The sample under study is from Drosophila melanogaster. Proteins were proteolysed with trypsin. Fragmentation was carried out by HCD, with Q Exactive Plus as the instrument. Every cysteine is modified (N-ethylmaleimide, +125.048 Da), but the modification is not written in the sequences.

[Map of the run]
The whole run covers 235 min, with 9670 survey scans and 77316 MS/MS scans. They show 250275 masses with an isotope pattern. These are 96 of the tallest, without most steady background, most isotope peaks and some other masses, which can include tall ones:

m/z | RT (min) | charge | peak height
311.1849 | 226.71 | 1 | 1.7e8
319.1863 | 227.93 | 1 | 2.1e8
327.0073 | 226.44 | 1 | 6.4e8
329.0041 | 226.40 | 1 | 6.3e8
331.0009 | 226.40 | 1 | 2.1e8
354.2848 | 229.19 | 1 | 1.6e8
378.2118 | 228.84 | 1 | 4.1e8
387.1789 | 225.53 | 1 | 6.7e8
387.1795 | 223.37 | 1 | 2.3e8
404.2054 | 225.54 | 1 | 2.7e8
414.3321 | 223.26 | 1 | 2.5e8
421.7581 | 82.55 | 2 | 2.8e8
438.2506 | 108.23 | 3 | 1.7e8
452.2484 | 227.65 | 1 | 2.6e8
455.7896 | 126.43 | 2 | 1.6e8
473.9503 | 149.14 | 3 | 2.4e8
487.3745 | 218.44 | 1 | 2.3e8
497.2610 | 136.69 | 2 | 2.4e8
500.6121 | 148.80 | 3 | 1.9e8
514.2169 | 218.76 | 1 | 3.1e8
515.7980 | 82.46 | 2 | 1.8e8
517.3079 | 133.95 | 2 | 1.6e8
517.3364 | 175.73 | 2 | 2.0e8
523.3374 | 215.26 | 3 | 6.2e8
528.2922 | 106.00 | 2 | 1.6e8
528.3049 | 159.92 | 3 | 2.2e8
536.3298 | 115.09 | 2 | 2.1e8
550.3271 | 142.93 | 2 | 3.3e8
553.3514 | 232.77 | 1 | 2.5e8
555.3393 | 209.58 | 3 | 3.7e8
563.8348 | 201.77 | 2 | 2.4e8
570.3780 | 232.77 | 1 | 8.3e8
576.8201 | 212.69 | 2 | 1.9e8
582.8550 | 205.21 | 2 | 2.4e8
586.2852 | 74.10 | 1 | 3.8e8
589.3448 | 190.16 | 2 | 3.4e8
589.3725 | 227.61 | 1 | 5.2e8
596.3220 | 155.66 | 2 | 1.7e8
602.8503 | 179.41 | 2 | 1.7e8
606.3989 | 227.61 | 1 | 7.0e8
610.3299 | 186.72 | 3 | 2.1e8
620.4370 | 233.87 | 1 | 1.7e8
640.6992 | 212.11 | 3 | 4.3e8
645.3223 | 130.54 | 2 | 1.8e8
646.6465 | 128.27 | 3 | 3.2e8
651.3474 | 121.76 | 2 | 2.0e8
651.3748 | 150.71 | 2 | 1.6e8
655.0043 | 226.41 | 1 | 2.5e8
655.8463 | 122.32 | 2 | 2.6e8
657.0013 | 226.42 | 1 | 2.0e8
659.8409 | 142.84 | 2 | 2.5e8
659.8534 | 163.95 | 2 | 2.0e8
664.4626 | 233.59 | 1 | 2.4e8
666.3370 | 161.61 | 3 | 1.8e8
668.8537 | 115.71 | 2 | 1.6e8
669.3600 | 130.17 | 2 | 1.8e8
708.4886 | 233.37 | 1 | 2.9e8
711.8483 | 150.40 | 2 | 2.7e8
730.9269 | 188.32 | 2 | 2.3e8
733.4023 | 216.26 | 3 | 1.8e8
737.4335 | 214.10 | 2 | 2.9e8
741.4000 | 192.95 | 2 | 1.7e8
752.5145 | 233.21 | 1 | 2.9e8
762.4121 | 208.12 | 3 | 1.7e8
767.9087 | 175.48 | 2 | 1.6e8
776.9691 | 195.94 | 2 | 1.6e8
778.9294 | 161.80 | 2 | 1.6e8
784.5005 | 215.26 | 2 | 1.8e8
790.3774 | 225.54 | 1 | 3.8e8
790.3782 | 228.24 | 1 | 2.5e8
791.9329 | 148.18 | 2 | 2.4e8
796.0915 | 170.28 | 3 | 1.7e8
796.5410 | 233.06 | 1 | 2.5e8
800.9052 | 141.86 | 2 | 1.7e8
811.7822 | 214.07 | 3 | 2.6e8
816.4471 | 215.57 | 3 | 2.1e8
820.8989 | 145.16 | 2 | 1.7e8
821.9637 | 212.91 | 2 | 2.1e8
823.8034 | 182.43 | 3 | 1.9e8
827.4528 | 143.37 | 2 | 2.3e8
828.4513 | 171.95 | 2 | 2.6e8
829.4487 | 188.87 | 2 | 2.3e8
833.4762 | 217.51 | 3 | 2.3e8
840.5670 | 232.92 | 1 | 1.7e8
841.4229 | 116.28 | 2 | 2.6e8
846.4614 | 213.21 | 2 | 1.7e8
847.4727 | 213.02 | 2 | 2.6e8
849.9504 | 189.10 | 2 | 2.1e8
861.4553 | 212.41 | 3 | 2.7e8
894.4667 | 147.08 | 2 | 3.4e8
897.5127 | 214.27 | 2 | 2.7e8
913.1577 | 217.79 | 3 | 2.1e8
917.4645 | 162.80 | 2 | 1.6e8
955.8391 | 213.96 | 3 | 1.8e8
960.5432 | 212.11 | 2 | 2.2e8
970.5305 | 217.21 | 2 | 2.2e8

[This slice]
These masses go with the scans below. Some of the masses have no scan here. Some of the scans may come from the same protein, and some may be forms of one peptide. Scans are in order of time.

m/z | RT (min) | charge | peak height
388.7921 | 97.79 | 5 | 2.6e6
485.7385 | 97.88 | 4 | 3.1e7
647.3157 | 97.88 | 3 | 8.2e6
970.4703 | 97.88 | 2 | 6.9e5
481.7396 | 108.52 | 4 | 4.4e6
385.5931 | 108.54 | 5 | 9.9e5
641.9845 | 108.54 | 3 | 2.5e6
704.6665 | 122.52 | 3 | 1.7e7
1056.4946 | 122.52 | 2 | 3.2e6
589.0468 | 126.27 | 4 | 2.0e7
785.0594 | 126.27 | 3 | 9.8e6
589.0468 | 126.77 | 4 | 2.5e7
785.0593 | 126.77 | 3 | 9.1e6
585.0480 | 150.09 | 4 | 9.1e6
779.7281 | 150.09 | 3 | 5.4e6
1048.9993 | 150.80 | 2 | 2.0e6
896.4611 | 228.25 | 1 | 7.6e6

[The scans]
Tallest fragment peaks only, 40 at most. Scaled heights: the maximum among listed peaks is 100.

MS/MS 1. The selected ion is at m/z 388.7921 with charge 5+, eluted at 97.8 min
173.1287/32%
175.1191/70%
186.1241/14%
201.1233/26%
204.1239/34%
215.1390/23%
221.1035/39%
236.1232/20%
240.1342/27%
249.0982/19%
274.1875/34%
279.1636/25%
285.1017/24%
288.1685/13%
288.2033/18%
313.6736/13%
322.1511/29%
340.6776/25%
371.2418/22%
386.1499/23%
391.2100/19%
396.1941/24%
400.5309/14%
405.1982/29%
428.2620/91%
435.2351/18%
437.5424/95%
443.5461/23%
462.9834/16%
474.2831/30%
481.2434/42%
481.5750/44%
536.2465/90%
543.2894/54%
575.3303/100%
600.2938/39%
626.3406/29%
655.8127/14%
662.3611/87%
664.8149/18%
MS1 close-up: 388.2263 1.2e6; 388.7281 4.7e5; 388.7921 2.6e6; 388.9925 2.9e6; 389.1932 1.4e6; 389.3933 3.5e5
Call: M[+15.9949]HTLLEKFDEHDGPVR [0.99]
Source protein: Coatomer subunit alpha (alphaCOP, Q9W0B8)
Fragment assignments:
m/z 175.12: y1+
m/z 186.12: y3++
m/z 215.14: int(TL)
m/z 221.10: b2-CH4SO+
m/z 274.19: y2+
m/z 285.10: b2+
m/z 322.15: b3-CH4SO+
m/z 340.68: y6++
m/z 371.24: y3+
m/z 386.15: b3+
m/z 396.19: y7-H2O++
m/z 400.53: y10+++
m/z 405.20: y7++
m/z 428.26: y4+
m/z 435.24: b7++
m/z 443.55: y11+++
m/z 481.24: y12+++
m/z 481.58: y12+++ isotope
m/z 536.25: y9++
m/z 543.29: y5+
m/z 600.29: y10++
m/z 655.81: y11-H2O++
m/z 664.81: y11++

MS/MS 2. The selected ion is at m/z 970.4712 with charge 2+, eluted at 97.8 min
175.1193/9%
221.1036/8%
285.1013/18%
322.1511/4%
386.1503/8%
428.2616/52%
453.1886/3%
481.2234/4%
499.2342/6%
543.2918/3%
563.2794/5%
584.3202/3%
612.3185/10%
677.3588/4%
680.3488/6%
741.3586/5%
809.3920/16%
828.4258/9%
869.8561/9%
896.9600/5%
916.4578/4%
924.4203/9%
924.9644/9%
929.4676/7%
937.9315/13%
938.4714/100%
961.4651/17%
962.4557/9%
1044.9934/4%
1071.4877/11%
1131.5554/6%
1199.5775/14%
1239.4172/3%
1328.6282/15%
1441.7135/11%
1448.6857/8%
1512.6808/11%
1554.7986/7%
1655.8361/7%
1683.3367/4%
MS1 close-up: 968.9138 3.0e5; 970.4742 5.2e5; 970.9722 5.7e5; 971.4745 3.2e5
Same neutral mass as scan 1, in a different charge state and at about the same time. Recurring here: scan 1's b2+, b3+, y1+, y4+ and y5+.
Call: M[+15.9949]HTLLEKFDEHDGPVR [0.99]
Source protein: Coatomer subunit alpha (alphaCOP, Q9W0B8)
Fragment assignments:
m/z 175.12: y1+
m/z 221.10: b2-CH4SO+
m/z 285.10: b2+
m/z 322.15: b3-CH4SO+
m/z 386.15: b3+
m/z 428.26: y4+
m/z 481.22: b4-H2O+
m/z 499.23: b4+
m/z 543.29: y5+
m/z 584.32: a5+
m/z 612.32: b5+
m/z 677.36: b6-CH4SO+
m/z 680.35: y6+
m/z 741.36: b6+
m/z 809.39: y7+
m/z 828.43: y14++
m/z 896.96: y15++
m/z 924.42: y8+
m/z 938.47: parent-CH4SO++
m/z 961.47: parent-H2O++
m/z 1071.49: y9+
m/z 1131.56: b9+
m/z 1199.58: y10+
m/z 1328.63: y11+
m/z 1441.71: y12+
m/z 1448.69: b12-CH4SO+
m/z 1512.68: b12+
m/z 1554.80: y13+
m/z 1655.84: y14+

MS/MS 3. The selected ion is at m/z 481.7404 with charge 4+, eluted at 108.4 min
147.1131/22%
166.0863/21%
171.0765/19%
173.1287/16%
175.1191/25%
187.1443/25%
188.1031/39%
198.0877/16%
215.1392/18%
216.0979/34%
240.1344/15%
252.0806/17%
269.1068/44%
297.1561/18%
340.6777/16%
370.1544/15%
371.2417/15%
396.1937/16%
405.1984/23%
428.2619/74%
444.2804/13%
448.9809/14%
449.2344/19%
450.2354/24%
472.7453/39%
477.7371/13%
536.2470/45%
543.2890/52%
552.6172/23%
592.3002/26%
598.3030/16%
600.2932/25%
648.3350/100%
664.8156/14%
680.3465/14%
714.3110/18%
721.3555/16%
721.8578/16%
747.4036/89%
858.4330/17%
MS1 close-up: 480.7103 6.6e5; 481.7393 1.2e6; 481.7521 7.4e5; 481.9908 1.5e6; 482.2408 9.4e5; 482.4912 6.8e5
Against scan 1, the neutral mass is about 15.99 Da lighter. Shared peaks include scan 1's y3+, y4+, y5+, y6++, y7++, y9++, y10++ and y11++. Moved by the same mass: that scan's b2+ to 269.11, b3+ to 370.15.
Call: MHTLLEKFDEHDGPVR [0.99]
Source protein: Coatomer subunit alpha (alphaCOP, Q9W0B8)
Fragment assignments:
m/z 175.12: y1+
m/z 269.11: b2+
m/z 340.68: y6++
m/z 370.15: b3+
m/z 371.24: y3+
m/z 396.19: y7-H2O++
m/z 405.20: y7++
m/z 428.26: y4+
m/z 448.98: y15++++
m/z 449.23: y15++++ isotope
m/z 536.25: y9++
m/z 543.29: y5+
m/z 552.62: y14+++
m/z 598.30: y15+++
m/z 600.29: y10++
m/z 664.82: y11++
m/z 680.35: y6+
m/z 721.36: y12++
m/z 721.86: y12++ isotope

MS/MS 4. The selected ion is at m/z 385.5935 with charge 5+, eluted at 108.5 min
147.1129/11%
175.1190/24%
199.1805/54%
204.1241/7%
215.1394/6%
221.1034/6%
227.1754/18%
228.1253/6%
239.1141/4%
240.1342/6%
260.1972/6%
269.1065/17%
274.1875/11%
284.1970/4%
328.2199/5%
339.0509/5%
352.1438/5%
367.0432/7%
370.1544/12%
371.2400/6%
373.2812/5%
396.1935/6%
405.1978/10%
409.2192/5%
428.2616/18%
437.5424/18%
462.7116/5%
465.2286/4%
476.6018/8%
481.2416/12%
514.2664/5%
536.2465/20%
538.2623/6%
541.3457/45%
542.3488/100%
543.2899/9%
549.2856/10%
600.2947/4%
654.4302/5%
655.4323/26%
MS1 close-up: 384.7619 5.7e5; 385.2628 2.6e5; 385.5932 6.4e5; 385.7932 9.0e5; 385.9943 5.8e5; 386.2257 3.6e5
The same neutral mass as scan 3, at another charge and at about the same time. The peaks in common include that scan's b3+, y1+, y3+, y4+, y5+, y7++, y9++ and y10++.
Call: MHTLLEKFDEHDGPVR [0.99]
Source protein: Coatomer subunit alpha (alphaCOP, Q9W0B8)
Fragment assignments:
m/z 175.12: y1+
m/z 269.11: b2+
m/z 274.19: y2+
m/z 352.14: b3-H2O+
m/z 370.15: b3+
m/z 371.24: y3+
m/z 396.19: y7-H2O++
m/z 405.20: y7++
m/z 428.26: y4+
m/z 462.71: y8++
m/z 465.23: b4-H2O+
m/z 481.24: y12+++
m/z 536.25: y9++
m/z 543.29: y5+
m/z 600.29: y10++

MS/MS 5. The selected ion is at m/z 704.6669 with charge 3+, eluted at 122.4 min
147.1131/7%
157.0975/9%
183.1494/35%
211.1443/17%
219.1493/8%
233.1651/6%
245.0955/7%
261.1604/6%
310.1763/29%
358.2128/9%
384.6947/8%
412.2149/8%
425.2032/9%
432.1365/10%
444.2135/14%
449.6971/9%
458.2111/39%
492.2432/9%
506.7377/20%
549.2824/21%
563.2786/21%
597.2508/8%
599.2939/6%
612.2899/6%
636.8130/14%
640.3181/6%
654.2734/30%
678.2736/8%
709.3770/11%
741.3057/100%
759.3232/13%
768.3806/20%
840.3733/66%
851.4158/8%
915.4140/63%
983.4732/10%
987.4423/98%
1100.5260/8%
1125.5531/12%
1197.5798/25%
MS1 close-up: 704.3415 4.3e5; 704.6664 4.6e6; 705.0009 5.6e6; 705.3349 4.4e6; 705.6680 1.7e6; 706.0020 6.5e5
Call: GVAFHQQM[+15.9949]PLFVSGGDDYK [0.99]
Source protein: Coatomer subunit alpha (alphaCOP, Q9W0B8)
Fragment assignments:
m/z 147.11: y1+
m/z 157.10: b2+
m/z 183.15: int(PL-CO)
m/z 211.14: int(PL)
m/z 233.17: int(LF-CO)
m/z 245.10: int(M[+15.9949]P)
m/z 261.16: int(LF)
m/z 310.18: y2+
m/z 358.21: int(PLF)
m/z 384.69: b7++
m/z 425.20: y3+
m/z 449.70: b8-NH3++
m/z 458.21: b8++
m/z 506.74: b9++
m/z 563.28: b10++
m/z 597.25: y5+
m/z 599.29: y11++
m/z 636.81: b11++
m/z 640.32: b6+
m/z 654.27: y6+
m/z 741.31: y7+
m/z 768.38: b7+
m/z 840.37: y8+
m/z 851.42: b8-CH4SO+
m/z 915.41: b8+
m/z 987.44: y9+
m/z 1100.53: y10+
m/z 1125.55: b10+
m/z 1197.58: y11+

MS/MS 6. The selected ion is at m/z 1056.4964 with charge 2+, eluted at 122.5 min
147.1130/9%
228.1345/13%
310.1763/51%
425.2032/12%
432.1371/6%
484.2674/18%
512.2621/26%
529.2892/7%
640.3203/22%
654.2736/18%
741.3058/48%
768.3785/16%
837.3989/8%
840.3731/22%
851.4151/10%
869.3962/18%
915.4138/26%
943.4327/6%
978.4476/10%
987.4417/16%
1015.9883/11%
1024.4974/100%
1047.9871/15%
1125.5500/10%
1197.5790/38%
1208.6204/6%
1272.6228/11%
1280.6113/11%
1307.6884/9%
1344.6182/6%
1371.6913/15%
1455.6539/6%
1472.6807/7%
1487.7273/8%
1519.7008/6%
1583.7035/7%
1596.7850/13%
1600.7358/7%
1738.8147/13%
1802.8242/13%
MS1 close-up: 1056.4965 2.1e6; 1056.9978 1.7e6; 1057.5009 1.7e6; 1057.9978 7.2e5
The same neutral mass as scan 5, in a different charge state and at about the same time. The peaks in common include that scan's y1+, y2+, y3+, y6+, y7+, y8+, y9+ and y11+.
Call: GVAFHQQM[+15.9949]PLFVSGGDDYK [0.99]
Source protein: Coatomer subunit alpha (alphaCOP, Q9W0B8)
Fragment assignments:
m/z 147.11: y1+
m/z 228.13: b3+
m/z 310.18: y2+
m/z 425.20: y3+
m/z 484.27: a5+
m/z 512.26: b5+
m/z 640.32: b6+
m/z 654.27: y6+
m/z 741.31: y7+
m/z 768.38: b7+
m/z 837.40: y15-CH4SO++
m/z 840.37: y8+
m/z 851.42: b8-CH4SO+
m/z 869.40: y15++
m/z 915.41: b8+
m/z 978.45: y17++
m/z 987.44: y9+
m/z 1024.50: parent-CH4SO++
m/z 1047.99: parent-NH3++
m/z 1125.55: b10+
m/z 1197.58: y11+
m/z 1208.62: b11-CH4SO+
m/z 1272.62: b11+
m/z 1280.61: y12-CH4SO+
m/z 1307.69: b12-CH4SO+
m/z 1344.62: y12+
m/z 1371.69: b12+
m/z 1455.65: y13-NH3+
m/z 1472.68: y13+
m/z 1583.70: y14-NH3+
m/z 1600.74: y14+
m/z 1738.81: b17-CH4SO+
m/z 1802.82: b17+

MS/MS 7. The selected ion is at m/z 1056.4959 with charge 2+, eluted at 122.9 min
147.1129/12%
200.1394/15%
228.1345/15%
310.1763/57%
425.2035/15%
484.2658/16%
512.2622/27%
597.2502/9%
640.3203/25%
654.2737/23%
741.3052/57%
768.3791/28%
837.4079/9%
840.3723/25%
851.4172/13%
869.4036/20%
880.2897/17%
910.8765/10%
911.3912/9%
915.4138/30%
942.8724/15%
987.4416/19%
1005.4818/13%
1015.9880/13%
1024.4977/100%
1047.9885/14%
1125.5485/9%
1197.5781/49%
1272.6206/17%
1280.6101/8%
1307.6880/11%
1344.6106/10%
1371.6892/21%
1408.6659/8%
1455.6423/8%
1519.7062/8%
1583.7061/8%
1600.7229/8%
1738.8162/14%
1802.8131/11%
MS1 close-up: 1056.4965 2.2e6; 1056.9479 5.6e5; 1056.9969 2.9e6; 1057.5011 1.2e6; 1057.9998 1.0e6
The same precursor as scan 6 and at about the same time. Recurring here: scan 6's y6+, y7+, y8+, y9+, y11+, y12+, y14+ and y15++.
Call: GVAFHQQM[+15.9949]PLFVSGGDDYK [0.99]
Source protein: Coatomer subunit alpha (alphaCOP, Q9W0B8)
Fragment assignments:
m/z 147.11: y1+
m/z 200.14: a3+
m/z 228.13: b3+
m/z 310.18: y2+
m/z 425.20: y3+
m/z 484.27: a5+
m/z 512.26: b5+
m/z 597.25: y5+
m/z 640.32: b6+
m/z 654.27: y6+
m/z 741.31: y7+
m/z 768.38: b7+
m/z 840.37: y8+
m/z 851.42: b8-CH4SO+
m/z 869.40: y15++
m/z 915.41: b8+
m/z 987.44: y9+
m/z 1024.50: parent-CH4SO++
m/z 1047.99: parent-NH3++
m/z 1125.55: b10+
m/z 1197.58: y11+
m/z 1272.62: b11+
m/z 1280.61: y12-CH4SO+
m/z 1307.69: b12-CH4SO+
m/z 1344.61: y12+
m/z 1371.69: b12+
m/z 1408.67: y13-CH4SO+
m/z 1455.64: y13-NH3+
m/z 1583.71: y14-NH3+
m/z 1600.72: y14+
m/z 1738.82: b17-CH4SO+
m/z 1802.81: b17+

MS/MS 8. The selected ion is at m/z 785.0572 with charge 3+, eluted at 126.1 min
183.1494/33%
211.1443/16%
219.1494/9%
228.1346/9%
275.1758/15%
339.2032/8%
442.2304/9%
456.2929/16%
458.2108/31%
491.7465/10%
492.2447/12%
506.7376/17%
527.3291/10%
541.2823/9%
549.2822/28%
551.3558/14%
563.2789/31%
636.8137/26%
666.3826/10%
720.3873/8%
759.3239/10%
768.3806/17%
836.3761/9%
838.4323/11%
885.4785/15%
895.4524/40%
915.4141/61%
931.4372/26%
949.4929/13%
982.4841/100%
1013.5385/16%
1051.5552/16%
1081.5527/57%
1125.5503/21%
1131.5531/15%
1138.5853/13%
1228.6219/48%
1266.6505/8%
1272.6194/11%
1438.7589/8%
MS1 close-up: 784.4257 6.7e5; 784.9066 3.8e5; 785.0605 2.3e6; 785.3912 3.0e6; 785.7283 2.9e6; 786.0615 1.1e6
Compared with scan 5, the neutral mass is about 241.17 Da heavier. The peaks in common include scan 5's b7+, b8+, b8++, b9++, b10+, b10++ and b11++. Shifted by that mass: that scan's y2+ to 551.36 (y4+ here), y3+ to 666.38 (y5+ here), y5+ to 838.43 (y7+ here), y6+ to 895.45 (y8+ here), y7+ to 982.48 (y9+ here).
Call: GVAFHQQM[+15.9949]PLFVSGGDDYKIK [0.99]
Source protein: Coatomer subunit alpha (alphaCOP, Q9W0B8)
Fragment assignments:
m/z 183.15: int(PL-CO)
m/z 211.14: int(PL)
m/z 228.13: b3+
m/z 458.21: b8++
m/z 491.75: y9++
m/z 492.24: y9++ isotope
m/z 506.74: b9++
m/z 541.28: y10++
m/z 551.36: y4+
m/z 563.28: b10++
m/z 636.81: b11++
m/z 666.38: y5+
m/z 768.38: b7+
m/z 838.43: y7+
m/z 895.45: y8+
m/z 915.41: b8+
m/z 982.48: y9+
m/z 1081.55: y10+
m/z 1125.55: b10+
m/z 1228.62: y11+
m/z 1272.62: b11+
m/z 1438.76: y13+
Another precursor seems to contribute: GGVIDIQTGAEPGVVR (2+), giving b5+ 442.23, y5+ 527.33, y9+ 885.48, y10+ 1013.54

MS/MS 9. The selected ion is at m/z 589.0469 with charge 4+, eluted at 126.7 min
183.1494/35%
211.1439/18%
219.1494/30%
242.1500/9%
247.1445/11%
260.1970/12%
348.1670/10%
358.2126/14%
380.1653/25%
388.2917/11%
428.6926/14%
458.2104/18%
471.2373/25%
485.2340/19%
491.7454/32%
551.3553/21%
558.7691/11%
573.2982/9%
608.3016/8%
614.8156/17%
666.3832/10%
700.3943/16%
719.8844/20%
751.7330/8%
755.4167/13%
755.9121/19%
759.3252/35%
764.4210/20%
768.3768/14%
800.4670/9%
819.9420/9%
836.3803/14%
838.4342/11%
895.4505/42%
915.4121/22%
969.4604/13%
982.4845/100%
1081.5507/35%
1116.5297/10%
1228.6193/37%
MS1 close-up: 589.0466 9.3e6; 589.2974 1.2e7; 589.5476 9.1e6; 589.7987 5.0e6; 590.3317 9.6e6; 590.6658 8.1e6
The same neutral mass as scan 8, at another charge. Recurring here: scan 8's y4+, y5+, y7+, y8+, y9+, y9++, y10+ and y11+.
Call: GVAFHQQM[+15.9949]PLFVSGGDDYKIK [0.99]
Source protein: Coatomer subunit alpha (alphaCOP, Q9W0B8)
Fragment assignments:
m/z 183.15: int(PL-CO)
m/z 211.14: int(PL)
m/z 219.15: int(FV-CO)
m/z 247.14: int(FV)
m/z 260.20: y2+
m/z 358.21: int(PLF)
m/z 388.29: y3+
m/z 458.21: b8++
m/z 491.75: y9++
m/z 551.36: y4+
m/z 614.82: y11++
m/z 666.38: y5+
m/z 719.88: y13++
m/z 768.38: b7+
m/z 838.43: y7+
m/z 895.45: y8+
m/z 915.41: b8+
m/z 982.48: y9+
m/z 1081.55: y10+
m/z 1228.62: y11+

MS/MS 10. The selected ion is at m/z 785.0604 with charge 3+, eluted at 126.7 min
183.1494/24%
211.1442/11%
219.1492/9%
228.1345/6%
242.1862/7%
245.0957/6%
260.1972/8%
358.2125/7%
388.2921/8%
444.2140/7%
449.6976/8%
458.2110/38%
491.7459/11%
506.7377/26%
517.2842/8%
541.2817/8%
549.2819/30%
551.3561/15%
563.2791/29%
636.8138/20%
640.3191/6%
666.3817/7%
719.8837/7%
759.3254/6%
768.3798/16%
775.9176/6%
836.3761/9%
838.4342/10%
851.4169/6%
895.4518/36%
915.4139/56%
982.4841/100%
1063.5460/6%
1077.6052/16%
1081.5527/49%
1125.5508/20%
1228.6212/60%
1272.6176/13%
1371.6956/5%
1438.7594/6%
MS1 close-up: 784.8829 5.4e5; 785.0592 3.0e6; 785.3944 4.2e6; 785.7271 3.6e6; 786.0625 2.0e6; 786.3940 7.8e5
The same neutral mass as scan 9, at another charge and at about the same time. Shared peaks include scan 9's y5+, y7+, y8+, y9+, y9++, y10+, y11+ and y13++.
Call: GVAFHQQM[+15.9949]PLFVSGGDDYKIK [0.99]
Source protein: Coatomer subunit alpha (alphaCOP, Q9W0B8)
Fragment assignments:
m/z 183.15: int(PL-CO)
m/z 211.14: int(PL)
m/z 228.13: b3+
m/z 242.19: y2-H2O+
m/z 245.10: int(M[+15.9949]P)
m/z 260.20: y2+
m/z 358.21: int(PLF)
m/z 388.29: y3+
m/z 449.70: b8-NH3++
m/z 458.21: b8++
m/z 491.75: y9++
m/z 506.74: b9++
m/z 541.28: y10++
m/z 551.36: y4+
m/z 563.28: b10++
m/z 636.81: b11++
m/z 640.32: b6+
m/z 666.38: y5+
m/z 719.88: y13++
m/z 768.38: b7+
m/z 838.43: y7+
m/z 851.42: b8-CH4SO+
m/z 895.45: y8+
m/z 915.41: b8+
m/z 982.48: y9+
m/z 1063.55: y10-H2O+
m/z 1081.55: y10+
m/z 1125.55: b10+
m/z 1228.62: y11+
m/z 1272.62: b11+
m/z 1371.70: b12+
m/z 1438.76: y13+

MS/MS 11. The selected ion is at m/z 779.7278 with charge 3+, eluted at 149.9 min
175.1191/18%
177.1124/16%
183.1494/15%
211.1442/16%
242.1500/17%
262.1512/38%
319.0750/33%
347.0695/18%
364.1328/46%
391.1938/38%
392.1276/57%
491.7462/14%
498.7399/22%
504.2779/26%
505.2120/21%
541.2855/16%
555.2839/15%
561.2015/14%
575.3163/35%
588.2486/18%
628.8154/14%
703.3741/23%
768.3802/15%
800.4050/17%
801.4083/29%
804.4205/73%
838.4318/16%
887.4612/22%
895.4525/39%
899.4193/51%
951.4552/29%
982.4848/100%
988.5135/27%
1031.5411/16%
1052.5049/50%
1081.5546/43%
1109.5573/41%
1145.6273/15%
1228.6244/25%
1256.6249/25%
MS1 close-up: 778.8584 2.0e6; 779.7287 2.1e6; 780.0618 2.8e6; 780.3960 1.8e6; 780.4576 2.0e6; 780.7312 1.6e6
Against scan 8, this peptide measures about 15.99 Da lighter. Shared peaks include scan 8's b7+, y7+, y8+, y9+, y9++, y10+, y10++ and y11+. Moved by the same mass, divided by the ion's charge: scan 8's b8+ to 899.42, b9++ to 498.74, b10+ to 1109.56, b10++ to 555.28, b11+ to 1256.62.
Call: GVAFHQQMPLFVSGGDDYKIK [0.90]
Source protein: Coatomer subunit alpha (alphaCOP, Q9W0B8)
Fragment assignments:
m/z 491.75: y9++
m/z 498.74: b9++
m/z 541.29: y10++
m/z 555.28: b10++
m/z 628.82: b11++
m/z 768.38: b7+
m/z 838.43: y7+
m/z 895.45: y8+
m/z 899.42: b8+
m/z 982.48: y9+
m/z 1081.55: y10+
m/z 1109.56: b10+
m/z 1228.62: y11+
m/z 1256.62: b11+

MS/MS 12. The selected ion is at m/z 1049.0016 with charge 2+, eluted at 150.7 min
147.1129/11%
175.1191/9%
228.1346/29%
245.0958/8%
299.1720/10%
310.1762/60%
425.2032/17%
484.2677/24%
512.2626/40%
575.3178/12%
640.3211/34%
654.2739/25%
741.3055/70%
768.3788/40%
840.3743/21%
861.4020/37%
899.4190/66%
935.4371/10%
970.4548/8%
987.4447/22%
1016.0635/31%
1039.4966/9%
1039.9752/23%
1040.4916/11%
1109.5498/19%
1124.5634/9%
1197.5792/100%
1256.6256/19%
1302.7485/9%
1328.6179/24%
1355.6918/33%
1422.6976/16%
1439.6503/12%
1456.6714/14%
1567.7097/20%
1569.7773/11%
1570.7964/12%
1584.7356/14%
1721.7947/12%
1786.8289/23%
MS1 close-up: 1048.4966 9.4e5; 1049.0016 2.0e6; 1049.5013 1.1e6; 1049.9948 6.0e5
Call: GVAFHQQMPLFVSGGDDYK as its M+1 isotope [0.99]
Source protein: Coatomer subunit alpha (alphaCOP, Q9W0B8)
Fragment assignments:
m/z 147.11: y1+
m/z 228.13: b3+
m/z 310.18: y2+
m/z 425.20: y3+
m/z 484.27: a5+
m/z 512.26: b5+
m/z 640.32: b6+
m/z 654.27: y6+
m/z 741.31: y7+
m/z 768.38: b7+
m/z 840.37: y8+
m/z 861.40: y15++
m/z 899.42: b8+
m/z 970.45: y17++
m/z 987.44: y9+
m/z 1039.50: parent-H2O++
m/z 1109.55: b10+
m/z 1197.58: y11+
m/z 1256.63: b11+
m/z 1328.62: y12+
m/z 1355.69: b12+
m/z 1439.65: y13-NH3+
m/z 1456.67: y13+
m/z 1567.71: y14-NH3+
m/z 1584.74: y14+
m/z 1721.79: y15+
m/z 1786.83: b17+

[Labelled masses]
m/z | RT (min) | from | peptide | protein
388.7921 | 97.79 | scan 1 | M[+15.9949]HTLLEKFDEHDGPVR | alphaCOP
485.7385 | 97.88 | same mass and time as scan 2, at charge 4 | M[+15.9949]HTLLEKFDEHDGPVR | alphaCOP
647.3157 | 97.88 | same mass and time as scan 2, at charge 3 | M[+15.9949]HTLLEKFDEHDGPVR | alphaCOP
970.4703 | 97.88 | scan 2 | M[+15.9949]HTLLEKFDEHDGPVR | alphaCOP
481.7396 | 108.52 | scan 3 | MHTLLEKFDEHDGPVR | alphaCOP
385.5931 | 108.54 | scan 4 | MHTLLEKFDEHDGPVR | alphaCOP
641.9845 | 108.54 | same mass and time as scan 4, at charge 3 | MHTLLEKFDEHDGPVR | alphaCOP
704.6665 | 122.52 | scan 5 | GVAFHQQM[+15.9949]PLFVSGGDDYK | alphaCOP
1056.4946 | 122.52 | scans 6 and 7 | GVAFHQQM[+15.9949]PLFVSGGDDYK | alphaCOP
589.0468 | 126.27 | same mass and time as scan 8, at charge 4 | GVAFHQQM[+15.9949]PLFVSGGDDYKIK | alphaCOP
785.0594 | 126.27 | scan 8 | GVAFHQQM[+15.9949]PLFVSGGDDYKIK | alphaCOP
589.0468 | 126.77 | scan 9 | GVAFHQQM[+15.9949]PLFVSGGDDYKIK | alphaCOP
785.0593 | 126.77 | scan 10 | GVAFHQQM[+15.9949]PLFVSGGDDYKIK | alphaCOP
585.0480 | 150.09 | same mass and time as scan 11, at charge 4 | GVAFHQQMPLFVSGGDDYKIK | alphaCOP
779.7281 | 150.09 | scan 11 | GVAFHQQMPLFVSGGDDYKIK | alphaCOP
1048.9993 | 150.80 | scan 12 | GVAFHQQMPLFVSGGDDYK as its M+1 isotope | alphaCOP
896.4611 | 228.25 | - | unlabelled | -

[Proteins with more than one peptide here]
- Scans 1, 2, 3, 4, 5, 6, 7, 8, 9, 10, 11 and 12: 3 peptides of Coatomer subunit alpha (alphaCOP, Q9W0B8). These scans cover residues 40-76 of its 1234 residues.